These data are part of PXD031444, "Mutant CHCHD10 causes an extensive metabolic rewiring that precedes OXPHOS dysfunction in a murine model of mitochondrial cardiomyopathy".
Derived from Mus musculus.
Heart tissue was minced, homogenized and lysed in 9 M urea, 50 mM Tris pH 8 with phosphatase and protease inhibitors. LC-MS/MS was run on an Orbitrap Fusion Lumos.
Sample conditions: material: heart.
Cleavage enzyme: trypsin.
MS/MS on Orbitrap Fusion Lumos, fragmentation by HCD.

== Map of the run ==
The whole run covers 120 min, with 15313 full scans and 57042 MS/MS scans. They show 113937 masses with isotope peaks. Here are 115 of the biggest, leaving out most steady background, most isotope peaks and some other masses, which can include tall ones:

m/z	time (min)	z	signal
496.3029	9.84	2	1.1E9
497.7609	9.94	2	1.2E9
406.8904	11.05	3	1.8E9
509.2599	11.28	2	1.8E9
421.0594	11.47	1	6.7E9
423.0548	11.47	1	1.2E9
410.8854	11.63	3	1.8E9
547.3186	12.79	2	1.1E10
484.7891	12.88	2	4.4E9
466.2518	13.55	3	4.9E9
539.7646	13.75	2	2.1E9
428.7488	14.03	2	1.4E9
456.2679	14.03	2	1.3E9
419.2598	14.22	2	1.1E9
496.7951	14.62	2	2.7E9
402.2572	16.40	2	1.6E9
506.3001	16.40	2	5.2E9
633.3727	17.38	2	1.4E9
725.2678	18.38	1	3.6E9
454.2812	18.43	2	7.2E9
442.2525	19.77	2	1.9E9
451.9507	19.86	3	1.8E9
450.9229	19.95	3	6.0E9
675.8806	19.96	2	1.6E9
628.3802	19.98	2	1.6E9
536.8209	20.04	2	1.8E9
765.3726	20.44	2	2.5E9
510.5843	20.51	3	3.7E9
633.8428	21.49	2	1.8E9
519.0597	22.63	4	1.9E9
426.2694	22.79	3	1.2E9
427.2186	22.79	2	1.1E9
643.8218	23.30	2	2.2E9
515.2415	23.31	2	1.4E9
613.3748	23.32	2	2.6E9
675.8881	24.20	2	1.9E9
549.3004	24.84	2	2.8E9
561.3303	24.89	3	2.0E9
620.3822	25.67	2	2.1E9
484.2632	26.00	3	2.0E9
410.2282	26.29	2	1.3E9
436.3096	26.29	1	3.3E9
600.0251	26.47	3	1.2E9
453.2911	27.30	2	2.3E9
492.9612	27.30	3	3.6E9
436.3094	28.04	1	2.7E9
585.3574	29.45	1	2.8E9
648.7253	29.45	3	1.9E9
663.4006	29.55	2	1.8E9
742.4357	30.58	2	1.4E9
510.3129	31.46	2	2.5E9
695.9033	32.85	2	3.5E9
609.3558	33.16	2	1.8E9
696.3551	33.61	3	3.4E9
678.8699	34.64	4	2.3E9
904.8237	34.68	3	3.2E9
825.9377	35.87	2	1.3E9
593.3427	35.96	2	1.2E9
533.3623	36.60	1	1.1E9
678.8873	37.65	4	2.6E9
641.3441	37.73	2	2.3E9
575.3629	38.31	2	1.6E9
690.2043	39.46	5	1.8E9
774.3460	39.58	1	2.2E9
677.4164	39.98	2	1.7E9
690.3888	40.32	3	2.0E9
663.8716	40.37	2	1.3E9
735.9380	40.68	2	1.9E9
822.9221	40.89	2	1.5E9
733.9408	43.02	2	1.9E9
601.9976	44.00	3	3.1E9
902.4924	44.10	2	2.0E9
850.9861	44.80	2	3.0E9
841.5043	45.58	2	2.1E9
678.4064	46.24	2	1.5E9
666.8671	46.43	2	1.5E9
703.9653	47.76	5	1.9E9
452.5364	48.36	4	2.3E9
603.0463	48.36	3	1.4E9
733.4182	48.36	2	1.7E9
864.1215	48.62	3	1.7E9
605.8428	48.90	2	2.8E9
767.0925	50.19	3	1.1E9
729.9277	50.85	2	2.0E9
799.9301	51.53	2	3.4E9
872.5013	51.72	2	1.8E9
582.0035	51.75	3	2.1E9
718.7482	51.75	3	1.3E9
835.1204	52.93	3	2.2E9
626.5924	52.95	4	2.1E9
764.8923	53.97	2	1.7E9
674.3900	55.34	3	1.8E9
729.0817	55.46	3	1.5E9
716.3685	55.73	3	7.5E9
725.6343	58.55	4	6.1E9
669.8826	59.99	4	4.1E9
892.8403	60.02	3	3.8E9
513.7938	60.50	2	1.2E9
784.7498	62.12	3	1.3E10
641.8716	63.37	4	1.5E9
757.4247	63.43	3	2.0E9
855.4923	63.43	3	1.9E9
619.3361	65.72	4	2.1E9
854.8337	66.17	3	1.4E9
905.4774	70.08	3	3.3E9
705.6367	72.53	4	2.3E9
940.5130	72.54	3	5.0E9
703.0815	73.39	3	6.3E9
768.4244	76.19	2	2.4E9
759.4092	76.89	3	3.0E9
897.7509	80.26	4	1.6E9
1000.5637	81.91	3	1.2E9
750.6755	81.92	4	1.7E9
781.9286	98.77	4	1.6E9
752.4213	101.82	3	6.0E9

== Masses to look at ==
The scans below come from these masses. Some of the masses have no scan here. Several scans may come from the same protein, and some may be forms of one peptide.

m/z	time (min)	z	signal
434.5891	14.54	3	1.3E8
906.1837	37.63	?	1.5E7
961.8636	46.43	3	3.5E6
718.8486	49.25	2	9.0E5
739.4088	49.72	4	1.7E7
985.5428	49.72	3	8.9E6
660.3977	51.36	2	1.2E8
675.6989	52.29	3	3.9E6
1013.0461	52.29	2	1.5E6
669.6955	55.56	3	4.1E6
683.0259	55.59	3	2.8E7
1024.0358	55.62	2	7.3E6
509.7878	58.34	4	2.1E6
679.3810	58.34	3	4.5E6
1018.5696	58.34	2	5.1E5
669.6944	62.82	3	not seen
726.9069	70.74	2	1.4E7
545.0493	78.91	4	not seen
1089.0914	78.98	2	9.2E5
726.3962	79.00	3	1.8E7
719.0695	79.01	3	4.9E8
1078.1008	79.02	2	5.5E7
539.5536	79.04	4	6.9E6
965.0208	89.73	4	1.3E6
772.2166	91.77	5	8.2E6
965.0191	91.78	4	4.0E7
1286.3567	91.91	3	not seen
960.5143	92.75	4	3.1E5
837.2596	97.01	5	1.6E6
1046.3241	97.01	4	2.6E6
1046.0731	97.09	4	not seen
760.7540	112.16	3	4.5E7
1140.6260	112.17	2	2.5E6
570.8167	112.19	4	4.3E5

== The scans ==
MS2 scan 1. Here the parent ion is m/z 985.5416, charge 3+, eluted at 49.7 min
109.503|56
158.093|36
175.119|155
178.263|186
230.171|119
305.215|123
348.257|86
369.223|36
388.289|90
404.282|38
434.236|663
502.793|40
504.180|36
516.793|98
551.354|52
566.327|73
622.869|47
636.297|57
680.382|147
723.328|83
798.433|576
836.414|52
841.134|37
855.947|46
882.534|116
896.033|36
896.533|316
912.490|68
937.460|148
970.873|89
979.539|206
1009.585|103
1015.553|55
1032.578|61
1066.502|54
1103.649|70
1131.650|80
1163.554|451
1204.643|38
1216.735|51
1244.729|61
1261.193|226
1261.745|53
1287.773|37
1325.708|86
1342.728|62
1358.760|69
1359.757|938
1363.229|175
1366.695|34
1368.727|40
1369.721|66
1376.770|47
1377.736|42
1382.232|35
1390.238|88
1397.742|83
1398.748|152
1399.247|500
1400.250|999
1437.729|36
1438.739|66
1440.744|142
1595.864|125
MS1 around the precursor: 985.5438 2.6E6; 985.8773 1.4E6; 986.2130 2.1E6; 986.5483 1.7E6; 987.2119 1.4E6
Peaks accounted for: [(158.093, "y1-NH3+"), (175.119, "y1+"), (305.215, "intact tag"), (348.257, "a1+"), (434.236, "y4+"), (516.793, "b7++"), (566.327, "b8++"), (622.869, "b9++"), (636.297, "y6+"), (680.382, "b10++"), (723.328, "y7+"), (798.433, "y12++"), (836.414, "y8+"), (855.947, "y13++"), (896.533, "b11++"), (912.490, "y14++"), (937.460, "y9+"), (979.539, "p-H2O+++"), (1009.585, "b13++"), (1015.553, "b7-NH3+"), (1032.578, "b7+"), (1066.502, "y10+"), (1103.649, "a8+"), (1131.650, "b8+"), (1163.554, "y11+"), (1216.735, "a9+"), (1244.729, "b9+"), (1261.193, "b18++"), (1342.728, "b10-NH3+"), (1359.757, "b10+"), (1382.232, "b21-NH3++"), (1595.864, "y12+")]
Putative peptide: (tmtpro)-AREATQAVLDK(tmtpro)PETLSSDASTR (prob. 99%)
Source protein: Very long-chain specific acyl-CoA dehydrogenase, mitochondrial (Acadvl, P50544)

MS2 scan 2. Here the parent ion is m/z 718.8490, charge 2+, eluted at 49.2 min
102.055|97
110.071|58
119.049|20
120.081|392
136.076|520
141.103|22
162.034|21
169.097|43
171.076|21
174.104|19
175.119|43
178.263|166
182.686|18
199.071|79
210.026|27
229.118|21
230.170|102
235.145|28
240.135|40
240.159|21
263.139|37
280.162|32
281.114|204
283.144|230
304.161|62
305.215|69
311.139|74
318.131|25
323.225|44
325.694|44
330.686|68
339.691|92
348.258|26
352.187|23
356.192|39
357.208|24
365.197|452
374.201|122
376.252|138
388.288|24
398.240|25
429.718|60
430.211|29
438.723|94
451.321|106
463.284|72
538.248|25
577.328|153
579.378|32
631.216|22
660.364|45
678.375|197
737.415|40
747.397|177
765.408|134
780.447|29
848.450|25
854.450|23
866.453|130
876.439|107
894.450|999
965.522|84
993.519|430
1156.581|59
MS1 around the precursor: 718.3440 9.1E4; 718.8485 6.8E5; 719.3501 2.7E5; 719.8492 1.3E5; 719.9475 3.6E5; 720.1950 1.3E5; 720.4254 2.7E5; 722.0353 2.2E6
Peaks accounted for: [(102.055, "imm(E)"), (120.081, "imm(F)"), (136.076, "imm(Y)"), (229.118, "int. EV"), (235.145, "int. VY-CO"), (263.139, "int. VY"), (281.114, "y2+"), (283.144, "int. YF-CO"), (305.215, "intact tag"), (311.139, "int. YF"), (318.131, "int. TSE"), (348.258, "a1+"), (376.252, "b1+"), (463.284, "b2+"), (577.328, "b3+"), (660.364, "b4-H2O+"), (678.375, "b4+"), (737.415, "a5+"), (747.397, "b5-H2O+"), (765.408, "b5+"), (866.453, "a6+"), (876.439, "b6-H2O+"), (894.450, "b6+"), (965.522, "a7+"), (993.519, "b7+"), (1156.581, "b8+")]
Putative peptide: (tmtpro)-ASNTSEVYFD (prob. 99%)
Source protein: Very long-chain specific acyl-CoA dehydrogenase, mitochondrial (Acadvl, P50544)

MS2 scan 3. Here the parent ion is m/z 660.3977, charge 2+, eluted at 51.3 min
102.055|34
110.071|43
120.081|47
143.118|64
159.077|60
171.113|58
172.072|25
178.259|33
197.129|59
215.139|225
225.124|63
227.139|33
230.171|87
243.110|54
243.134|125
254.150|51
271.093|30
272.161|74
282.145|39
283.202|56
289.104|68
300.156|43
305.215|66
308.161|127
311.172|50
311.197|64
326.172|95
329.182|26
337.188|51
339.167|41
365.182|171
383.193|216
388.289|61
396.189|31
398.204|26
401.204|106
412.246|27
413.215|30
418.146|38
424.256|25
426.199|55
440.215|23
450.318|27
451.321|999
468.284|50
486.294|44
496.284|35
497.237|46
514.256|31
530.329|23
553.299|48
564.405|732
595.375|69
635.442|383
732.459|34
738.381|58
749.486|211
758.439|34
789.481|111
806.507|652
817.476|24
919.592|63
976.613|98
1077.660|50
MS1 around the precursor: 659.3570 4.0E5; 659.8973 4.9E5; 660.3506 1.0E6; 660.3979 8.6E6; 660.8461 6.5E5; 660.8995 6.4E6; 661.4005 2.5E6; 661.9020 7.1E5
Peaks accounted for: [(102.055, "a1+"), (143.118, "int. GL-CO"), (159.077, "int. TG"), (171.113, "int. GL"), (172.072, "int. GN"), (215.139, "a2+"), (225.124, "b2-H2O+"), (243.110, "int. GNA"), (243.134, "b2+"), (254.150, "int. LTG-H2O"), (272.161, "int. LTG"), (305.215, "intact tag"), (326.172, "b3-H2O+"), (329.182, "int. TGLG"), (383.193, "b4-H2O+"), (401.204, "b4+"), (451.321, "y1+"), (530.329, "y8-H2O++"), (553.299, "b6-H2O+"), (564.405, "y2+"), (635.442, "y3+"), (732.459, "y4-NH3+"), (738.381, "b8-H2O+"), (749.486, "y4+"), (789.481, "y5-NH3+"), (806.507, "y5+"), (919.592, "y6+"), (976.613, "y7+"), (1077.660, "y8+")]
Putative peptide: ELTGLGNALK(tmtpro) (prob. 99%)
Source protein: Very long-chain specific acyl-CoA dehydrogenase, mitochondrial (Acadvl, P50544)

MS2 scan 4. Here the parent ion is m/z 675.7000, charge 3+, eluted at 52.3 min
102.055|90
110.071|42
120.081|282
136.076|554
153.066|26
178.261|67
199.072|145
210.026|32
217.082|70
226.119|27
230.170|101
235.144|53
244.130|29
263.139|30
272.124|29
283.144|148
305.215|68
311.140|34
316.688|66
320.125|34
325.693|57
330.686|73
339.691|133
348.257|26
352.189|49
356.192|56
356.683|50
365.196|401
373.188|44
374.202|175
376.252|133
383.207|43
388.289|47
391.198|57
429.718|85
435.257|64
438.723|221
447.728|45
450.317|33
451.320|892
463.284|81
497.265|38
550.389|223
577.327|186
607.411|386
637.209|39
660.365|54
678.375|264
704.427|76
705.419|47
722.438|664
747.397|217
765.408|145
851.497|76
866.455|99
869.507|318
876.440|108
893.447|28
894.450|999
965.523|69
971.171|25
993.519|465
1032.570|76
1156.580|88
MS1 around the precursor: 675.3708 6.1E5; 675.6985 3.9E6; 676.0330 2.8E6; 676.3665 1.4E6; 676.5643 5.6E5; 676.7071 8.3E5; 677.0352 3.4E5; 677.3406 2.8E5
Compared with scan 2, this peptide measures about 588.39 Da heavier. Shared peaks include scan 2's b1+, b2+, b3+, b4+, b5+, b6+, b7+ and b8+. Moved by the same mass: that scan's y2+ to 869.507 (y5+ here).
Peaks accounted for: [(102.055, "imm(E)"), (120.081, "imm(F)"), (136.076, "imm(Y)"), (199.072, "int. SE-H2O"), (217.082, "int. SE"), (235.144, "int. VY-CO"), (263.139, "int. VY"), (272.124, "int. DGV"), (283.144, "int. YF-CO"), (305.215, "intact tag"), (311.140, "int. YF"), (320.125, "int. FDG"), (348.257, "a1+"), (376.252, "b1+"), (435.257, "y5++"), (451.320, "y1+"), (463.284, "b2+"), (550.389, "y2+"), (577.327, "b3+"), (607.411, "y3+"), (660.365, "b4-H2O+"), (678.375, "b4+"), (704.427, "y4-H2O+"), (722.438, "y4+"), (747.397, "b5-H2O+"), (765.408, "b5+"), (851.497, "y5-H2O+"), (866.455, "a6+"), (869.507, "y5+"), (876.440, "b6-H2O+"), (894.450, "b6+"), (965.523, "a7+"), (993.519, "b7+"), (1032.570, "y6+"), (1156.580, "b8+")]
Putative peptide: (tmtpro)-ASNTSEVYFDGVK(tmtpro) (prob. 99%)
Source protein: Very long-chain specific acyl-CoA dehydrogenase, mitochondrial (Acadvl, P50544)

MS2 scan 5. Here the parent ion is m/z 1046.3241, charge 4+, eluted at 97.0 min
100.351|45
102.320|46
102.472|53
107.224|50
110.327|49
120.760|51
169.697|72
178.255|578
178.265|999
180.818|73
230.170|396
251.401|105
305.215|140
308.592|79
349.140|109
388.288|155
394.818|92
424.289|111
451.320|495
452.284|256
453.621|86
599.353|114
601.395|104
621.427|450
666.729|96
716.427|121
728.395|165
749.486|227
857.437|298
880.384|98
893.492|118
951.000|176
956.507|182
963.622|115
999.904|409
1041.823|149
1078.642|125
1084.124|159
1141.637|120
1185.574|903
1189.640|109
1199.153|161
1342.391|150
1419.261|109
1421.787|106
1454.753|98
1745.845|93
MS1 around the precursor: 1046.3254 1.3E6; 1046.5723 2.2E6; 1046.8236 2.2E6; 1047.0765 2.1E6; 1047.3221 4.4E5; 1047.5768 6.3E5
Peaks accounted for: [(305.215, "intact tag"), (424.289, "a1+"), (451.320, "y1+"), (452.284, "b1+"), (599.353, "b2+"), (621.427, "y3+"), (716.427, "int. DPAK(tmtpro)"), (728.395, "b3+"), (749.486, "y4+"), (857.437, "b4+"), (893.492, "b10++"), (951.000, "b11++"), (956.507, "b5+"), (963.622, "y6+"), (999.904, "y19+++"), (1041.823, "p-H2O++++"), (1078.642, "y7+"), (1084.124, "y14++"), (1141.637, "y15++"), (1185.574, "b7+"), (1199.153, "y16++"), (1421.787, "y10+")]
Putative peptide: (tmtpro)-FFEEVNDPAK(tmtpro)N(deam)DALEK(tmtpro)VEDDTLQGLK(tmtpro) (prob. 98%)
Source protein: Very long-chain specific acyl-CoA dehydrogenase, mitochondrial (Acadvl, P50544)

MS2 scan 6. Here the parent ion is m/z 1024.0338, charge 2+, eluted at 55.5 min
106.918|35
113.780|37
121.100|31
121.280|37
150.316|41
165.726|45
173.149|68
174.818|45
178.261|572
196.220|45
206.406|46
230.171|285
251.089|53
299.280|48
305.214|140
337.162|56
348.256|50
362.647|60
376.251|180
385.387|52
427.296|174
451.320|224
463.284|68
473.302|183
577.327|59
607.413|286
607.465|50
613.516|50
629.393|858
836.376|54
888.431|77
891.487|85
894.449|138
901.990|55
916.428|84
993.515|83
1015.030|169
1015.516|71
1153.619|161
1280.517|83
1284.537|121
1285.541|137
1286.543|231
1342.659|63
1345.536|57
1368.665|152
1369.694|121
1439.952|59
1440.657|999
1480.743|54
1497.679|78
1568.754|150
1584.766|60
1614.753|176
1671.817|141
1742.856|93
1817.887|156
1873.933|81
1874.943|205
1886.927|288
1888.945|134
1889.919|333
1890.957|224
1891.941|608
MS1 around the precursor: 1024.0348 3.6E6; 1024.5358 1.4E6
Relative to scan 4, the neutral mass is about 21.97 Da heavier. The peaks in common include scan 4's b1+, b2+, b3+, b6+, b7+, y1+ and y3+. Shifted by that mass: that scan's y5+ to 891.487.
Peaks accounted for: [(305.214, "intact tag"), (348.256, "a1+"), (376.251, "b1+"), (451.320, "y1+"), (463.284, "b2+"), (577.327, "b3+"), (607.413, "y3+"), (891.487, "y5+"), (894.449, "b6+"), (993.515, "b7+"), (1015.030, "p-H2O++"), (1015.516, "p-NH3++"), (1153.619, "y7+"), (1369.694, "y9+"), (1440.657, "b10+"), (1497.679, "b11+"), (1671.817, "y12+")]
Putative peptide: (tmtpro)-ASNTSEVYFDGVK(tmtpro) plus a sodium ion in place of a proton (+21.982 Da), site not determined (prob. 90%)
Source protein: Very long-chain specific acyl-CoA dehydrogenase, mitochondrial (Acadvl, P50544)

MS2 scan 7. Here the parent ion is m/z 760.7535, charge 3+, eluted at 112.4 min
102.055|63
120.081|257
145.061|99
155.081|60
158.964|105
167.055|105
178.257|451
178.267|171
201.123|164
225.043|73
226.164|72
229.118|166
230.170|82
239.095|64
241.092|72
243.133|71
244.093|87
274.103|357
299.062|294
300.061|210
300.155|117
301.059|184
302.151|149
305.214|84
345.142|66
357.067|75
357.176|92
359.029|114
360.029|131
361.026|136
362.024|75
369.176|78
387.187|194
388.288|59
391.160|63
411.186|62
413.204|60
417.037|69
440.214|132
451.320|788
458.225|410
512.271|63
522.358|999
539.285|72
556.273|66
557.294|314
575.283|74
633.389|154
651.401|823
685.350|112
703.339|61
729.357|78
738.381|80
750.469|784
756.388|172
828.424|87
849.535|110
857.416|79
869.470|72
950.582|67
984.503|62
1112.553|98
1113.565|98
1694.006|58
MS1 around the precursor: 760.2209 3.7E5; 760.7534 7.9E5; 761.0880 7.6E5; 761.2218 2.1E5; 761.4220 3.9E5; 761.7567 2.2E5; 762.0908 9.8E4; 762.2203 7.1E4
Peaks accounted for: [(102.055, "imm(E)"), (120.081, "imm(F)"), (145.061, "b2+"), (201.123, "int. TV"), (226.164, "y1++"), (229.118, "int. LD"), (243.133, "int. EL"), (244.093, "int. DQ"), (274.103, "b3+"), (300.155, "int. GEL"), (305.214, "intact tag"), (357.176, "int. LDQ"), (369.176, "b4-H2O+"), (387.187, "b4+"), (391.160, "int. DQF"), (440.214, "b5-H2O+"), (451.320, "y1+"), (458.225, "b5+"), (522.358, "y2+"), (539.285, "b6-H2O+"), (557.294, "b6+"), (633.389, "y3-H2O+"), (651.401, "y3+"), (685.350, "b7+"), (738.381, "b8-H2O+"), (750.469, "y4+"), (756.388, "b8+"), (849.535, "y5+"), (869.470, "b9+"), (950.582, "y6+"), (984.503, "b10+"), (1112.553, "b11+"), (1113.565, "b11+ M+1")]
Putative peptide: SGELAVQALDQFATVVEAK(tmtpro) (prob. 99%)
Source protein: Very long-chain specific acyl-CoA dehydrogenase, mitochondrial (Acadvl, P50544)

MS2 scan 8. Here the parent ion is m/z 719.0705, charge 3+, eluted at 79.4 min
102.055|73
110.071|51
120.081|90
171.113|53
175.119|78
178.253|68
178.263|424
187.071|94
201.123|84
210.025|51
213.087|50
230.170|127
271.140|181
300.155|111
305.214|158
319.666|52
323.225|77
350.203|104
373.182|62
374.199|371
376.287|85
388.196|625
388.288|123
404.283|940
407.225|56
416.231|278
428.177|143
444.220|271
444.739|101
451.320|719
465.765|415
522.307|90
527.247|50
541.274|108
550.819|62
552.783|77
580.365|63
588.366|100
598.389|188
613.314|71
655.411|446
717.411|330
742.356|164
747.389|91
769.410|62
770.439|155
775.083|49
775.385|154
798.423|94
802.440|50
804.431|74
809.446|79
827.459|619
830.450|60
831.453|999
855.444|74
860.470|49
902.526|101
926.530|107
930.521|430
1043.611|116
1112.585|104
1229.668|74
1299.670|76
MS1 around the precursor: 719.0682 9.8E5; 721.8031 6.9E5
Peaks accounted for: [(102.055, "imm(E)"), (120.081, "imm(F)"), (171.113, "int. LG"), (187.071, "int. GE"), (300.155, "int. LGE"), (305.214, "intact tag"), (376.287, "a1+"), (404.283, "b1+"), (428.177, "int. PSEN"), (451.320, "y1+"), (527.247, "int. PSENV"), (588.366, "b3+"), (598.389, "y2+"), (655.411, "y3+"), (717.411, "b4+"), (770.439, "y4+"), (809.446, "y5-H2O+"), (827.459, "y5+"), (831.453, "b5+"), (902.526, "a6+"), (926.530, "y6+"), (930.521, "b6+"), (1043.611, "b7+"), (1112.585, "y8+"), (1229.668, "b9+")]
Putative peptide: (tmtpro)-VPSENVLGEVGDGFK(tmtpro) (prob. 99%)
Source protein: Very long-chain specific acyl-CoA dehydrogenase, mitochondrial (Acadvl, P50544)

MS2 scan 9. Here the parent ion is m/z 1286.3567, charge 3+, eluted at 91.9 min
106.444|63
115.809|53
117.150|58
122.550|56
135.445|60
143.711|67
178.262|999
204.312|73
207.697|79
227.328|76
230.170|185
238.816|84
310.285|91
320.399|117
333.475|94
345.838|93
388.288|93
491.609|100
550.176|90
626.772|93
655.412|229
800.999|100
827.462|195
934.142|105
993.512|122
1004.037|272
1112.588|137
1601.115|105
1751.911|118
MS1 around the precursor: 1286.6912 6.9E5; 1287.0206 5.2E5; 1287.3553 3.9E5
Compared with scan 8, this peptide measures about 1701.86 Da heavier. Recurring here: that scan's y3+, y5+ and y8+.
Peaks accounted for: [(655.412, "y3+"), (827.462, "y5+"), (993.512, "b7+"), (1004.037, "b13++"), (1112.588, "y8+"), (1751.911, "y14+")]
Putative peptide: (tmtpro)-ASNTSEVYFDGVK(tmtpro)VPSENVLGEVGDGFK(tmtpro) (prob. 60%)
Source protein: Very long-chain specific acyl-CoA dehydrogenase, mitochondrial (Acadvl, P50544), if the peptide is right

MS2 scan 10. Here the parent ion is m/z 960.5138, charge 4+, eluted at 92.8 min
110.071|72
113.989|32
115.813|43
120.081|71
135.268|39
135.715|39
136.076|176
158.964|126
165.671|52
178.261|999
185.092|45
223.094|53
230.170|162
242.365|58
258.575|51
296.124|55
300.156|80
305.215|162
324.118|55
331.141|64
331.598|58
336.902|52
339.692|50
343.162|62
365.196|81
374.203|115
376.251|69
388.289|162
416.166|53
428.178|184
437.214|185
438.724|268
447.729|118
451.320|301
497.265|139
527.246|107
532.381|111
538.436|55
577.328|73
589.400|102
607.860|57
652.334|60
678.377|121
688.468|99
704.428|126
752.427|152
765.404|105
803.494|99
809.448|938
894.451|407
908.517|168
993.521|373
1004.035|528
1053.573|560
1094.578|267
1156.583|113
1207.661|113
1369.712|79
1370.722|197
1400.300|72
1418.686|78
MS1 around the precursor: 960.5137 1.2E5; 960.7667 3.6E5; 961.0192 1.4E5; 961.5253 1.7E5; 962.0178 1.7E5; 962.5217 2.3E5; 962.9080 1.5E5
Relative to scan 4, this peptide measures about 1813.95 Da heavier. Shared peaks include scan 4's b1+, b3+, b4+, b5+, b6+, b7+, b8+ and y1+.
Peaks accounted for: [(120.081, "imm(F)"), (136.076, "imm(Y)"), (185.092, "int. PS"), (300.156, "int. LGE"), (305.215, "intact tag"), (343.162, "int. ENV"), (376.251, "b1+"), (428.178, "int. PSEN"), (451.320, "y1+"), (527.246, "int. PSENV"), (532.381, "int. VK(tmtpro)"), (577.328, "b3+"), (589.400, "int. GVK(tmtpro)"), (678.377, "b4+"), (688.468, "int. GVK(tmtpro)V"), (704.428, "int. DGVK(tmtpro)"), (752.427, "y4+"), (765.404, "b5+"), (809.448, "y5+"), (894.451, "b6+"), (908.517, "y6+"), (993.521, "b7+"), (1004.035, "b13++"), (1053.573, "b14++"), (1094.578, "y8+"), (1156.583, "b8+"), (1207.661, "y9+"), (1418.686, "b10+")]
Putative peptide: (tmtpro)-ASNTSEVYFDGVK(tmtpro)VPSENVLGEVGD(-h2o)GFK(tmtpro) (prob. 85%)
Source protein: Very long-chain specific acyl-CoA dehydrogenase, mitochondrial (Acadvl, P50544)

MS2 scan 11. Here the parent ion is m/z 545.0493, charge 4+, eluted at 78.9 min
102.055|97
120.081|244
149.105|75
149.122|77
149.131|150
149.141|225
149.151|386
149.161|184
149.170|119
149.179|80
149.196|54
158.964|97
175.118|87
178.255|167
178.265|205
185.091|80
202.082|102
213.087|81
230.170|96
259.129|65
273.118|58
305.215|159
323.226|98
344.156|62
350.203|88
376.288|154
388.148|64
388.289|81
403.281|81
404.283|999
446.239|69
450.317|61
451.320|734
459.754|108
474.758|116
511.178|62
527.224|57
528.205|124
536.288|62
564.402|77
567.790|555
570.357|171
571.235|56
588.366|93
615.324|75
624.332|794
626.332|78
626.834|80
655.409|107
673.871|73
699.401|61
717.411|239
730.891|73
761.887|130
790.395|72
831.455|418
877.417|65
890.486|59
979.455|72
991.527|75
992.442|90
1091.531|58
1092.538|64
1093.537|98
Relative to scan 8, the neutral mass is about 21.98 Da heavier. The peaks in common include scan 8's b1+, b3+, b4+, b5+, y1+ and y3+.
Peaks accounted for: [(102.055, "imm(E)"), (120.081, "imm(F)"), (185.091, "int. PS"), (305.215, "intact tag"), (376.288, "a1+"), (404.283, "b1+"), (451.320, "y1+"), (474.758, "y6++"), (567.790, "y8++"), (570.357, "b3-H2O+"), (588.366, "b3+"), (615.324, "y9-H2O++"), (624.332, "y9++"), (655.409, "y3+"), (673.871, "y10++"), (699.401, "b4-H2O+"), (717.411, "b4+"), (730.891, "y11++"), (831.455, "b5+")]
Putative peptide: (tmtpro)-VPSENVLGEVGDGFK(tmtpro) plus a sodium ion in place of a proton (+21.982 Da), site not determined (prob. 90%)
Source protein: Very long-chain specific acyl-CoA dehydrogenase, mitochondrial (Acadvl, P50544)

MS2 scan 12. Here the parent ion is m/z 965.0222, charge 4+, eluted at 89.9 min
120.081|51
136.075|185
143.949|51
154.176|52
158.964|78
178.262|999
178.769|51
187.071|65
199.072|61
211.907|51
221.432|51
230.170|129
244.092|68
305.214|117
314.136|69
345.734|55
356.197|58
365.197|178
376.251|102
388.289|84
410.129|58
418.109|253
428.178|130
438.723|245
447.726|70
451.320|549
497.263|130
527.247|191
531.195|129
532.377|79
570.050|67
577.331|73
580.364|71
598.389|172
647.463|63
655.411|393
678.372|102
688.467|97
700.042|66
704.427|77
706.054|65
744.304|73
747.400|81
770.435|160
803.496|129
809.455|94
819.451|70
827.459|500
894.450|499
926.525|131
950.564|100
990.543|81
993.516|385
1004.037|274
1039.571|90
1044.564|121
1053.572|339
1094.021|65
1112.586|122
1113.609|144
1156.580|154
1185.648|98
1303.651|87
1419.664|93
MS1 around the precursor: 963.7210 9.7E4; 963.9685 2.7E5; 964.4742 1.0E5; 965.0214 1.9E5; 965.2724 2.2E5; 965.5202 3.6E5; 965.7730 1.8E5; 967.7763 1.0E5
Compared with scan 10, this peptide measures about 18.03 Da heavier. Recurring here: that scan's b3+, b4+, b6+, b7+, b8+, b13++, b14++ and y1+. Shifted by that mass: that scan's y8+ to 1112.586.
Peaks accounted for: [(120.081, "imm(F)"), (136.075, "imm(Y)"), (187.071, "int. GE"), (244.092, "int. EN"), (305.214, "intact tag"), (314.136, "int. PSE"), (376.251, "b1+"), (428.178, "int. PSEN"), (451.320, "y1+"), (527.247, "int. PSENV"), (532.377, "int. VK(tmtpro)"), (577.331, "b3+"), (598.389, "y2+"), (655.411, "y3+"), (678.372, "b4+"), (688.467, "int. GVK(tmtpro)V"), (704.427, "int. DGVK(tmtpro)"), (747.400, "b5-H2O+"), (770.435, "y4+"), (809.455, "y5-H2O+"), (827.459, "y5+"), (894.450, "b6+"), (926.525, "y6+"), (993.516, "b7+"), (1004.037, "b13++"), (1044.564, "b14-H2O++"), (1053.572, "b14++"), (1112.586, "y8+"), (1156.580, "b8+"), (1303.651, "b9+")]
Putative peptide: (tmtpro)-ASNTSEVYFDGVK(tmtpro)VPSENVLGEVGDGFK(tmtpro) (prob. 99%)
Source protein: Very long-chain specific acyl-CoA dehydrogenase, mitochondrial (Acadvl, P50544)

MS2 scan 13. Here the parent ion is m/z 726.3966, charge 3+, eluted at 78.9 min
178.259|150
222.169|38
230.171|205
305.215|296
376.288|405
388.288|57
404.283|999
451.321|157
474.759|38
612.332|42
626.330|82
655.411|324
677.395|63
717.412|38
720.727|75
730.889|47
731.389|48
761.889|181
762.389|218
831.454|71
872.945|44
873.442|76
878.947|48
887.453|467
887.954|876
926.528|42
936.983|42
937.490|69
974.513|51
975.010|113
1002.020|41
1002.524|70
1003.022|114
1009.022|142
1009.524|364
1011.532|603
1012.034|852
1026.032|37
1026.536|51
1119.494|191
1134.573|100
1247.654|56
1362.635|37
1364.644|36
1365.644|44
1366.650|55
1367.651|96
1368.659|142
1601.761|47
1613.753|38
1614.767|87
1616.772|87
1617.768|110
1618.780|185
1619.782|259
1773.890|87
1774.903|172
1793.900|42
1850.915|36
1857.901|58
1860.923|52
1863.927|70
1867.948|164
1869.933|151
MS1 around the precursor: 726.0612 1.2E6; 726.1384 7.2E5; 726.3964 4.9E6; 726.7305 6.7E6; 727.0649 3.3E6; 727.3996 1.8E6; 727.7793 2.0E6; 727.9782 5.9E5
Same neutral mass as scan 11, in a different charge state and at about the same time. A modification may sit on another residue here, which would move the fragments between the two sites. The peaks in common include scan 11's b1+, b4+, b5+, y1+, y3+ and y11++.
Peaks accounted for: [(305.215, "intact tag"), (376.288, "a1+"), (404.283, "b1+"), (451.321, "y1+"), (655.411, "y3+"), (717.412, "b4+"), (720.727, "p-NH3+++"), (730.889, "y11++"), (731.389, "y11++ M+1"), (831.454, "b5+"), (878.947, "y14-NH3++"), (887.453, "y14++"), (887.954, "y14++ M+1"), (926.528, "y6+"), (1134.573, "y8+"), (1247.654, "y9+"), (1773.890, "y14+"), (1774.903, "y14+ M+1")]
Putative peptide: (tmtpro)-VPSENVLGEVGDGFK(tmtpro) with a sodium ion in place of a proton (+21.982 Da) (unlocalised) (prob. 90%)
Source protein: Very long-chain specific acyl-CoA dehydrogenase, mitochondrial (Acadvl, P50544)

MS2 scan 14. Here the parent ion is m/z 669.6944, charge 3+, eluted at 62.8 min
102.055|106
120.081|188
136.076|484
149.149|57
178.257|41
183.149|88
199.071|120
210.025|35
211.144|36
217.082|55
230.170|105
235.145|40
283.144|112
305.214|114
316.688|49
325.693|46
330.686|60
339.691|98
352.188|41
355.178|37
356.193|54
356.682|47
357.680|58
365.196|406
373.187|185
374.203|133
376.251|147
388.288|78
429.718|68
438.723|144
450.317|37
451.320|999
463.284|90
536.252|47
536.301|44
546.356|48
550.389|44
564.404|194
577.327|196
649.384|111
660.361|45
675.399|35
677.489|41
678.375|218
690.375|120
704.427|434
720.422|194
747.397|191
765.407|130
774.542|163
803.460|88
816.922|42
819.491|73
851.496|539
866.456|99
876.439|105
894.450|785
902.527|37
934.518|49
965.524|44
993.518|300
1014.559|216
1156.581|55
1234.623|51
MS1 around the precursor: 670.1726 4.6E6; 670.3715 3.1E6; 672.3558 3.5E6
Compared with scan 4, the neutral mass is about 18.02 Da lighter. Shared peaks include that scan's b3+, b4+, b5+, b6+, b7+, b8+, y1+ and y2+. Moved by the same mass: scan 4's y4+ to 704.427, y5+ to 851.496, y6+ to 1014.559.
Peaks accounted for: [(102.055, "imm(E)"), (120.081, "imm(F)"), (136.076, "imm(Y)"), (199.071, "int. SE-H2O"), (217.082, "int. SE"), (305.214, "intact tag"), (376.251, "b1+"), (451.320, "y1+"), (463.284, "b2+"), (550.389, "y2+"), (577.327, "b3+"), (660.361, "b4-H2O+"), (678.375, "b4+"), (704.427, "y4+"), (747.397, "b5-H2O+"), (765.407, "b5+"), (851.496, "y5+"), (866.456, "a6+"), (876.439, "b6-H2O+"), (894.450, "b6+"), (965.524, "a7+"), (993.518, "b7+"), (1014.559, "y6+"), (1156.581, "b8+")]
Putative peptide: (tmtpro)-ASNTSEVYFD(-h2o)GVK(tmtpro) (prob. 90%)
Source protein: Very long-chain specific acyl-CoA dehydrogenase, mitochondrial (Acadvl, P50544)

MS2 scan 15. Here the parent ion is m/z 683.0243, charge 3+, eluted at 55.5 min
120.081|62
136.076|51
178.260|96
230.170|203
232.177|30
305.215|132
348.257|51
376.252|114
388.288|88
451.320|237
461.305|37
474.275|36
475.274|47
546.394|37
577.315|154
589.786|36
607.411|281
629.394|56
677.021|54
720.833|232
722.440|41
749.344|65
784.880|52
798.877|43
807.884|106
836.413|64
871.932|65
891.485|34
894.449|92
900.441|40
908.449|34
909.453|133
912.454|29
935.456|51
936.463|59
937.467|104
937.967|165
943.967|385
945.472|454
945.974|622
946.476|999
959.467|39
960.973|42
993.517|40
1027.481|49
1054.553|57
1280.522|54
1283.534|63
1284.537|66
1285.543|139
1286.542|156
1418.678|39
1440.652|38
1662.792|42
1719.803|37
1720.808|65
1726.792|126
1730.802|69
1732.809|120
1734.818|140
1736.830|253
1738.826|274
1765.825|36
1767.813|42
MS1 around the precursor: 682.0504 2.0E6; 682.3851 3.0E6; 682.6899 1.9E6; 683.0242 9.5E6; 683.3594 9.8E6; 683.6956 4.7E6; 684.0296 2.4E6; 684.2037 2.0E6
Same neutral mass as scan 6, in a different charge state and at about the same time. The peaks in common include scan 6's b1+, b6+, b7+, b10+, y1+, y3+ and y5+.
Peaks accounted for: [(120.081, "imm(F)"), (136.076, "imm(Y)"), (305.215, "intact tag"), (348.257, "a1+"), (376.252, "b1+"), (451.320, "y1+"), (577.315, "y7++"), (607.411, "y3+"), (677.021, "p-H2O+++"), (836.413, "y12++"), (891.485, "y5+"), (894.449, "b6+"), (993.517, "b7+"), (1054.553, "y6+"), (1440.652, "b10+")]
Putative peptide: (tmtpro)-ASNTSEVYFDGVK(tmtpro) with a sodium ion in place of a proton (+21.982 Da); the site is not settled (prob. 90%)
Source protein: Very long-chain specific acyl-CoA dehydrogenase, mitochondrial (Acadvl, P50544)

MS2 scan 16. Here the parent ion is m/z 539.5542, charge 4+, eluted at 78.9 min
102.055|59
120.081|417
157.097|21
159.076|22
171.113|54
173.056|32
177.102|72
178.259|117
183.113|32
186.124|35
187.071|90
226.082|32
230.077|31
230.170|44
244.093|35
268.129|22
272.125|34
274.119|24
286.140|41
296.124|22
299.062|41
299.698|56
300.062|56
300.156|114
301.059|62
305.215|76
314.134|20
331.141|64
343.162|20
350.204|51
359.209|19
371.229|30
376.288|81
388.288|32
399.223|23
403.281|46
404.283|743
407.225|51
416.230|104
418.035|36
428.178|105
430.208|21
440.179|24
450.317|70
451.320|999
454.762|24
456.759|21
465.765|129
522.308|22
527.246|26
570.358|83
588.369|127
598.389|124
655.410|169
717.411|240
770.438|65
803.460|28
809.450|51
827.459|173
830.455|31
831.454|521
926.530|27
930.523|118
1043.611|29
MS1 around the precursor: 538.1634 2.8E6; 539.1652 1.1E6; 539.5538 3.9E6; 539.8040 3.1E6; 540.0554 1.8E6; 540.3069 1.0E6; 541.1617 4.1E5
The same neutral mass as scan 8, in a different charge state. The peaks in common include that scan's b6+, b7+, y1+, y2+, y3+, y4+, y5+ and y6+.
Peaks accounted for: [(102.055, "imm(E)"), (120.081, "imm(F)"), (157.097, "int. VG"), (159.076, "int. GE-CO"), (171.113, "int. LG"), (173.056, "int. GD"), (187.071, "int. GE"), (226.082, "int. EN-H2O"), (230.077, "int. GDG"), (244.093, "int. EN"), (268.129, "int. GEV-H2O"), (272.125, "int. VGD"), (286.140, "int. GEV"), (296.124, "int. PSE-H2O"), (299.698, "y2++"), (300.156, "int. LGE"), (305.215, "intact tag"), (314.134, "int. PSE"), (343.162, "int. ENV"), (376.288, "a1+"), (399.223, "int. VLGE"), (404.283, "b1+"), (428.178, "int. PSEN"), (451.320, "y1+"), (454.762, "y6-H2O++"), (527.246, "int. PSENV"), (570.358, "b3-H2O+"), (588.369, "b3+"), (598.389, "y2+"), (655.410, "y3+"), (717.411, "b4+"), (770.438, "y4+"), (803.460, "a5+"), (809.450, "y5-H2O+"), (827.459, "y5+"), (831.454, "b5+"), (926.530, "y6+"), (930.523, "b6+"), (1043.611, "b7+")]
Putative peptide: (tmtpro)-VPSENVLGEVGDGFK(tmtpro) (prob. 99%)
Source protein: Very long-chain specific acyl-CoA dehydrogenase, mitochondrial (Acadvl, P50544)

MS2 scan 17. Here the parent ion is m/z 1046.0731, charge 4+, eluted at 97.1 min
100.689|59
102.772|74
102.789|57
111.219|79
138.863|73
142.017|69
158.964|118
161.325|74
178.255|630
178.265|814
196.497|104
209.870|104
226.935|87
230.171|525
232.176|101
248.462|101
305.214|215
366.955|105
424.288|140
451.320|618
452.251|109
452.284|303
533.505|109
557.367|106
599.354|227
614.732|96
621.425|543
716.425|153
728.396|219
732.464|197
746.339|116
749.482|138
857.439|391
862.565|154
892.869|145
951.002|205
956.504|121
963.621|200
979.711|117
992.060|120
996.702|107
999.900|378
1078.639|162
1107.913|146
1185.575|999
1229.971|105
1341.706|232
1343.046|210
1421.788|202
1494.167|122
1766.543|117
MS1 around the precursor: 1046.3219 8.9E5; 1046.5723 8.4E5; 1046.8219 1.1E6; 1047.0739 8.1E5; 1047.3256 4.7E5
Against scan 5, this peptide measures about 1.00 Da lighter. The peaks in common include that scan's b5+, b7+, y1+, y3+, y4+, y6+, y7+ and y10+.
Peaks accounted for: [(305.214, "intact tag"), (424.288, "a1+"), (451.320, "y1+"), (452.284, "b1+"), (599.354, "b2+"), (621.425, "y3+"), (716.425, "int. DPAK(tmtpro)"), (728.396, "b3+"), (732.464, "y4-NH3+"), (749.482, "y4+"), (857.439, "b4+"), (862.565, "y5+"), (956.504, "b5+"), (963.621, "y6+"), (992.060, "y12++"), (1078.639, "y7+"), (1185.575, "b7+"), (1421.788, "y10+")]
Putative peptide: (tmtpro)-FFEEVNDPAK(tmtpro)NDALEK(tmtpro)VEDDTLQGLK(tmtpro) (prob. 98%)
Source protein: Very long-chain specific acyl-CoA dehydrogenase, mitochondrial (Acadvl, P50544)

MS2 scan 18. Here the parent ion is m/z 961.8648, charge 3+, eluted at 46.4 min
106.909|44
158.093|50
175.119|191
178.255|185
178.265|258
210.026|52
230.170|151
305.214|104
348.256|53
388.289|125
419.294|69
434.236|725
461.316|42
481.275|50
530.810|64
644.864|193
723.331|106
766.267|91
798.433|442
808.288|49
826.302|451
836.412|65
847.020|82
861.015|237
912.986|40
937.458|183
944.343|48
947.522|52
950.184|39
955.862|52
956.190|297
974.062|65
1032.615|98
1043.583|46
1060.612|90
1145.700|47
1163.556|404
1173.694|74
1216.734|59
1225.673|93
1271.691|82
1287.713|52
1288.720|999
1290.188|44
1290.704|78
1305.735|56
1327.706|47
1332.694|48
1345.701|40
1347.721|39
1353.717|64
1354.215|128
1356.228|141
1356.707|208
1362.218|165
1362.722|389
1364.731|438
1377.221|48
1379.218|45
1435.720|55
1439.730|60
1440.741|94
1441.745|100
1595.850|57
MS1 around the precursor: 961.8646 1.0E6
Against scan 1, this peptide measures about 71.03 Da lighter. Recurring here: scan 1's y1+, y4+, y7+, y8+, y9+, y11+, y12+ and y12++. Shifted by that mass, divided by the ion's charge: that scan's b7++ to 481.275 (b6++ here), b8+ to 1060.612 (b7+ here), b8++ to 530.810 (b7++ here), b9+ to 1173.694 (b8+ here), b10+ to 1288.720 (b9+ here).
Peaks accounted for: [(158.093, "y1-NH3+"), (175.119, "y1+"), (305.214, "intact tag"), (434.236, "y4+"), (461.316, "b1+"), (481.275, "b6++"), (530.810, "b7++"), (644.864, "b9++"), (723.331, "y7+"), (798.433, "y12++"), (836.412, "y8+"), (861.015, "b10++"), (937.458, "y9+"), (955.862, "p-H2O+++"), (956.190, "p-NH3+++"), (974.062, "b12++"), (1032.615, "a7+"), (1043.583, "b7-NH3+"), (1060.612, "b7+"), (1145.700, "a8+"), (1163.556, "y11+"), (1173.694, "b8+"), (1225.673, "b17++"), (1271.691, "b9-NH3+"), (1288.720, "b9+"), (1595.850, "y12+")]
Putative peptide: (tmtpro)-REATQAVLDK(tmtpro)PETLSSDASTR (prob. 99%)
Source protein: Very long-chain specific acyl-CoA dehydrogenase, mitochondrial (Acadvl, P50544)

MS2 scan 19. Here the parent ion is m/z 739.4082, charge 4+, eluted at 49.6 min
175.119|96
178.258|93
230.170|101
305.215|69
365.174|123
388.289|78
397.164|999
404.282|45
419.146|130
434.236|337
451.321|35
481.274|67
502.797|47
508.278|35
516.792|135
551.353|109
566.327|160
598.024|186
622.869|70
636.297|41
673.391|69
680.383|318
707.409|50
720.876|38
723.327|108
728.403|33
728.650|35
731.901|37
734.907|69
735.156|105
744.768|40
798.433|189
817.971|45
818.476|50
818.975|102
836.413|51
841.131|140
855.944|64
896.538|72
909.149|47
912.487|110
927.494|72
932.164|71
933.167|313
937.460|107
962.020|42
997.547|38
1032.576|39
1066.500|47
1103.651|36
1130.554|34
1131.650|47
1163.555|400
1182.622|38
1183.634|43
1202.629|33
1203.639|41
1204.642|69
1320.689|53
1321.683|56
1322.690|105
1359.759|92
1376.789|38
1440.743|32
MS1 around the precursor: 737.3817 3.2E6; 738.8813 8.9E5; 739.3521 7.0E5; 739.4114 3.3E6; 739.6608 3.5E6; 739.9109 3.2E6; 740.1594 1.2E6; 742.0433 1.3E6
Same neutral mass as scan 1, at another charge and at about the same time. Shared peaks include scan 1's y7+, y8+, y9+, y10+, y11+, y12++, y13++ and y14++.
Peaks accounted for: [(175.119, "y1+"), (305.215, "intact tag"), (434.236, "y4+"), (481.274, "b6++"), (508.278, "b7-NH3++"), (516.792, "b7++"), (566.327, "b8++"), (598.024, "b11+++"), (622.869, "b9++"), (636.297, "y6+"), (673.391, "b13+++"), (680.383, "b10++"), (723.327, "y7+"), (734.907, "p-H2O++++"), (735.156, "p-NH3++++"), (744.768, "b15+++"), (798.433, "y12++"), (836.413, "y8+"), (841.131, "b18+++"), (855.944, "y13++"), (896.538, "b11++"), (912.487, "y14++"), (937.460, "y9+"), (962.020, "y15++"), (997.547, "y16++"), (1032.576, "b7+"), (1066.500, "y10+"), (1103.651, "a8+"), (1131.650, "b8+"), (1163.555, "y11+"), (1359.759, "b10+")]
Putative peptide: (tmtpro)-AREATQAVLDK(tmtpro)PETLSSDASTR (prob. 99%)
Source protein: Very long-chain specific acyl-CoA dehydrogenase, mitochondrial (Acadvl, P50544)

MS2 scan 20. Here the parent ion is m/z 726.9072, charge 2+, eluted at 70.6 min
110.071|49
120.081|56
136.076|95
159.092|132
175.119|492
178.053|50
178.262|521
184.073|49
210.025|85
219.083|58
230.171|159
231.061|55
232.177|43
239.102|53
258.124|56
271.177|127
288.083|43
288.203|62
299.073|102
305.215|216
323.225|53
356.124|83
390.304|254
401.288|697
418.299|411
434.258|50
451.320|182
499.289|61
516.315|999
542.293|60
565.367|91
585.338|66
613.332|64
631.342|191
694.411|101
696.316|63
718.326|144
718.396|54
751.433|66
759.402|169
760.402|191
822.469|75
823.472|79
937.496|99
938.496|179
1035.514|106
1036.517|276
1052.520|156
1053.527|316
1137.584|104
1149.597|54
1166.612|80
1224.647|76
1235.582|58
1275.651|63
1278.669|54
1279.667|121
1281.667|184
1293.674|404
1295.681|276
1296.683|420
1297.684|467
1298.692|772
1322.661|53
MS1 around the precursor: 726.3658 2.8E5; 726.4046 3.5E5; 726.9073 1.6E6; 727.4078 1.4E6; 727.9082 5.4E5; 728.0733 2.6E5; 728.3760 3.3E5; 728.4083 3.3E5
Peaks accounted for: [(120.081, "imm(F)"), (175.119, "y1+"), (271.177, "y2-NH3+"), (288.203, "y2+"), (305.215, "intact tag"), (390.304, "a1+"), (401.288, "y3+"), (418.299, "b1+"), (499.289, "y4-NH3+"), (516.315, "y4+"), (565.367, "b2+"), (613.332, "y5-H2O+"), (631.342, "y5+"), (694.411, "b3+"), (718.396, "p-NH3++"), (751.433, "b4+"), (759.402, "y7+"), (822.469, "b5+"), (823.472, "b5+ M+1"), (937.496, "b6+"), (1035.514, "y9+"), (1052.520, "b7+")]
Putative peptide: (tmtpro)-IFEGAN(deam)DILR (prob. 99%)
Source protein: Very long-chain specific acyl-CoA dehydrogenase, mitochondrial (Acadvl, P50544)

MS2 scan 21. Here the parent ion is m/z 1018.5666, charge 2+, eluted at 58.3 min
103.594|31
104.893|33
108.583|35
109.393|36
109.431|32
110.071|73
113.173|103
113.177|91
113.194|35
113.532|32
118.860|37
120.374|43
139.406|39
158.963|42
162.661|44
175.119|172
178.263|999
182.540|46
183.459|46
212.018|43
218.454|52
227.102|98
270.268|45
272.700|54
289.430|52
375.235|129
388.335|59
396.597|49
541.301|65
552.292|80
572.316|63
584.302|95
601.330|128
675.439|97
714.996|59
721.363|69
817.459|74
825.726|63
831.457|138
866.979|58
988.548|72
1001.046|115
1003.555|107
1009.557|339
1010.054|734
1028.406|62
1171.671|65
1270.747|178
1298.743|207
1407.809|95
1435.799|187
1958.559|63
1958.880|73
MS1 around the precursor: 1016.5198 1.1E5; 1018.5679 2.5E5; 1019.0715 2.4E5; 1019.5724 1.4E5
Peaks accounted for: [(110.071, "imm(H)"), (175.119, "y1+"), (227.102, "int. PE"), (375.235, "y3+"), (572.316, "b6+"), (584.302, "y5-NH3+"), (601.330, "y5+"), (721.363, "y6-NH3+"), (831.457, "b17++"), (1009.557, "p-H2O++"), (1010.054, "p-NH3++"), (1270.747, "a14+"), (1298.743, "b14+"), (1407.809, "y13+"), (1435.799, "b15+")]
Putative peptide: RTGIGSGLSLSGIVHPELSR (prob. 85%)
Source protein: Very long-chain specific acyl-CoA dehydrogenase, mitochondrial (Acadvl, P50544)

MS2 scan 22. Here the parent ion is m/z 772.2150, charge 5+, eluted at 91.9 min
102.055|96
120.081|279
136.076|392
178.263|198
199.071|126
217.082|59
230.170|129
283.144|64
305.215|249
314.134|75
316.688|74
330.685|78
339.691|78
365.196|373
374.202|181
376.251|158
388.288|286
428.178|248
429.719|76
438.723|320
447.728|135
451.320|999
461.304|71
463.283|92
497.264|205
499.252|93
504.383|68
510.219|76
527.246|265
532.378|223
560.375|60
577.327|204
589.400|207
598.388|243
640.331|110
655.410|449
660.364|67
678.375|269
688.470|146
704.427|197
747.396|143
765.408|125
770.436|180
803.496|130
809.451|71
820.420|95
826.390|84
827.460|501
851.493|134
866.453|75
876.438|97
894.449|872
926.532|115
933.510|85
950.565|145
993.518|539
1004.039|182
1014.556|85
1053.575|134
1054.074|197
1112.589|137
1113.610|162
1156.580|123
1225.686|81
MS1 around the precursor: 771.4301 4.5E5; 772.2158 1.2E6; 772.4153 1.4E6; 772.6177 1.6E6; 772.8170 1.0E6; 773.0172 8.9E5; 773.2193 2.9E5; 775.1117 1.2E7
The same neutral mass as scan 12, at another charge, but 2 min later. Recurring here: scan 12's b14++, y1+, y2+, y3+, y4+, y5+, y6+ and y8+.
Peaks accounted for: [(102.055, "imm(E)"), (120.081, "imm(F)"), (136.076, "imm(Y)"), (199.071, "int. SE-H2O"), (217.082, "int. SE"), (305.215, "intact tag"), (314.134, "int. PSE"), (376.251, "b1+"), (428.178, "int. PSEN"), (451.320, "y1+"), (463.283, "b2+"), (504.383, "int. VK(tmtpro)-CO"), (527.246, "int. PSENV"), (532.378, "int. VK(tmtpro)"), (577.327, "b3+"), (589.400, "int. GVK(tmtpro)"), (598.388, "y2+"), (640.331, "int. PSENVL"), (655.410, "y3+"), (660.364, "b4-H2O+"), (678.375, "b4+"), (688.470, "int. GVK(tmtpro)V"), (704.427, "int. DGVK(tmtpro)"), (747.396, "b5-H2O+"), (765.408, "b5+"), (770.436, "y4+"), (809.451, "y5-H2O+"), (827.460, "y5+"), (866.453, "a6+"), (876.438, "b6-H2O+"), (894.449, "b6+"), (926.532, "y6+"), (993.518, "b7+"), (1004.039, "b13++"), (1053.575, "b14++"), (1054.074, "b14++ M+1"), (1112.589, "y8+"), (1156.580, "b8+"), (1225.686, "y9+")]
Putative peptide: (tmtpro)-ASNTSEVYFDGVK(tmtpro)VPSENVLGEVGDGFK(tmtpro) (prob. 99%)
Source protein: Very long-chain specific acyl-CoA dehydrogenase, mitochondrial (Acadvl, P50544)

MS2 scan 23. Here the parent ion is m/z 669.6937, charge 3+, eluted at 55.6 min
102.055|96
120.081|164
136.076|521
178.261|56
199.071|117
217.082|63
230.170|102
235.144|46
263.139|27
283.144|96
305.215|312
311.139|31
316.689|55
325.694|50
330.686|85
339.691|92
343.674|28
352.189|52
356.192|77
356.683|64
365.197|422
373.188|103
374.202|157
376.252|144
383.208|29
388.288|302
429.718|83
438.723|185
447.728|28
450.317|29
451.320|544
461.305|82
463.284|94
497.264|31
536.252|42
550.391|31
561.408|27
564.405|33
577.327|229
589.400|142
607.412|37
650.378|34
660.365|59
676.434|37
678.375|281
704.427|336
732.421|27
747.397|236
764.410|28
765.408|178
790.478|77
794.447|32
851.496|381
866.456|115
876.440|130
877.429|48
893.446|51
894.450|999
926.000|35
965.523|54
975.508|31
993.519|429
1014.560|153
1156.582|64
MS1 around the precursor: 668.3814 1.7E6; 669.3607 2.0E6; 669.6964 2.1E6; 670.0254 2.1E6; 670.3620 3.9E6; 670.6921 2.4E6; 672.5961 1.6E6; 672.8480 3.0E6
The same precursor as scan 14, but 7 min earlier. Shared peaks include that scan's b6+, b7+, b8+, y1+, y2+, y4+, y5+ and y6+.
Peaks accounted for: [(102.055, "imm(E)"), (120.081, "imm(F)"), (136.076, "imm(Y)"), (199.071, "int. SE-H2O"), (217.082, "int. SE"), (235.144, "int. VY-CO"), (263.139, "int. VY"), (283.144, "int. YF-CO"), (305.215, "intact tag"), (311.139, "int. YF"), (376.252, "b1+"), (451.320, "y1+"), (463.284, "b2+"), (550.391, "y2+"), (577.327, "b3+"), (589.400, "y3-H2O+"), (607.412, "y3+"), (650.378, "a4+"), (660.365, "b4-H2O+"), (678.375, "b4+"), (704.427, "y4+"), (747.397, "b5-H2O+"), (765.408, "b5+"), (851.496, "y5+"), (866.456, "a6+"), (876.440, "b6-H2O+"), (877.429, "b6-NH3+"), (894.450, "b6+"), (965.523, "a7+"), (975.508, "b7-H2O+"), (993.519, "b7+"), (1014.560, "y6+"), (1156.582, "b8+")]
Putative peptide: (tmtpro)-ASNTSEVYFD(-h2o)GVK(tmtpro) (prob. 80%)
Source protein: Very long-chain specific acyl-CoA dehydrogenase, mitochondrial (Acadvl, P50544), if the peptide is right

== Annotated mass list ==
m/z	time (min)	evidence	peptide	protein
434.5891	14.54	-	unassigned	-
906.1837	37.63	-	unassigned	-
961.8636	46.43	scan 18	(tmtpro)-REATQAVLDK(tmtpro)PETLSSDASTR	Acadvl
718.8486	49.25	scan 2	(tmtpro)-ASNTSEVYFD	Acadvl
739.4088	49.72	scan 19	(tmtpro)-AREATQAVLDK(tmtpro)PETLSSDASTR	Acadvl
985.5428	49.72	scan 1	(tmtpro)-AREATQAVLDK(tmtpro)PETLSSDASTR	Acadvl
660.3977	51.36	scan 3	ELTGLGNALK(tmtpro)	Acadvl
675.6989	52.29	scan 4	(tmtpro)-ASNTSEVYFDGVK(tmtpro)	Acadvl
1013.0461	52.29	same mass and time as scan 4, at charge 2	(tmtpro)-ASNTSEVYFDGVK(tmtpro)	Acadvl
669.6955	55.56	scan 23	(tmtpro)-ASNTSEVYFD(-h2o)GVK(tmtpro) (uncertain)	Acadvl, if the peptide is right
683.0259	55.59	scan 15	(tmtpro)-ASNTSEVYFDGVK(tmtpro) plus a sodium ion in place of a proton (+21.982 Da), site not determined	Acadvl
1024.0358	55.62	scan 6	(tmtpro)-ASNTSEVYFDGVK(tmtpro), carrying a sodium ion in place of a proton (+21.982 Da) at an undetermined site	Acadvl
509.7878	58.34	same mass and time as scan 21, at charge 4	RTGIGSGLSLSGIVHPELSR	Acadvl
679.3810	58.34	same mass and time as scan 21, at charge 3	RTGIGSGLSLSGIVHPELSR	Acadvl
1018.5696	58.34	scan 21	RTGIGSGLSLSGIVHPELSR	Acadvl
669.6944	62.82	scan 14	(tmtpro)-ASNTSEVYFD(-h2o)GVK(tmtpro)	Acadvl
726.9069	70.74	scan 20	(tmtpro)-IFEGAN(deam)DILR	Acadvl
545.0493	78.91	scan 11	(tmtpro)-VPSENVLGEVGDGFK(tmtpro) with a sodium ion in place of a proton (+21.982 Da); the site is not settled	Acadvl
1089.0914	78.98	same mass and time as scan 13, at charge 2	(tmtpro)-VPSENVLGEVGDGFK(tmtpro) and a sodium ion in place of a proton (+21.982 Da), position not fixed by the fragments	Acadvl
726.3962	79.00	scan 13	(tmtpro)-VPSENVLGEVGDGFK(tmtpro) with a sodium ion in place of a proton (+21.982 Da) (unlocalised)	Acadvl
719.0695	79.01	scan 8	(tmtpro)-VPSENVLGEVGDGFK(tmtpro)	Acadvl
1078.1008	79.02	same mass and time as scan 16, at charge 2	(tmtpro)-VPSENVLGEVGDGFK(tmtpro)	Acadvl
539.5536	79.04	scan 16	(tmtpro)-VPSENVLGEVGDGFK(tmtpro)	Acadvl
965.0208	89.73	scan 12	(tmtpro)-ASNTSEVYFDGVK(tmtpro)VPSENVLGEVGDGFK(tmtpro)	Acadvl
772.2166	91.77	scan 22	(tmtpro)-ASNTSEVYFDGVK(tmtpro)VPSENVLGEVGDGFK(tmtpro)	Acadvl
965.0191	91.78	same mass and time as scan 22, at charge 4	(tmtpro)-ASNTSEVYFDGVK(tmtpro)VPSENVLGEVGDGFK(tmtpro)	Acadvl
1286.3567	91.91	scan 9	(tmtpro)-ASNTSEVYFDGVK(tmtpro)VPSENVLGEVGDGFK(tmtpro) (uncertain)	Acadvl, if the peptide is right
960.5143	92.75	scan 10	(tmtpro)-ASNTSEVYFDGVK(tmtpro)VPSENVLGEVGD(-h2o)GFK(tmtpro)	Acadvl
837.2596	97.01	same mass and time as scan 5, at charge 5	(tmtpro)-FFEEVNDPAK(tmtpro)N(deam)DALEK(tmtpro)VEDDTLQGLK(tmtpro)	Acadvl
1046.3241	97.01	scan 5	(tmtpro)-FFEEVNDPAK(tmtpro)N(deam)DALEK(tmtpro)VEDDTLQGLK(tmtpro)	Acadvl
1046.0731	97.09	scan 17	(tmtpro)-FFEEVNDPAK(tmtpro)NDALEK(tmtpro)VEDDTLQGLK(tmtpro)	Acadvl
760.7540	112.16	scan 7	SGELAVQALDQFATVVEAK(tmtpro)	Acadvl
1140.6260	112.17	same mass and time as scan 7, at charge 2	SGELAVQALDQFATVVEAK(tmtpro)	Acadvl
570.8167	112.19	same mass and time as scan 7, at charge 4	SGELAVQALDQFATVVEAK(tmtpro)	Acadvl

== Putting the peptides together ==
- Scans 1, 2, 3, 4, 5, 6, 7, 8, 10, 11, 12, 13, 14, 15, 16, 17, 18, 19, 20, 21 and 22: 11 peptides of Very long-chain specific acyl-CoA dehydrogenase, mitochondrial (Acadvl, P50544). These scans cover residues 42-63, 113-138, 305-332, 461-470, 484-493 and 513-551 of its 656 residues. Scans 9 and 23 may belong here too.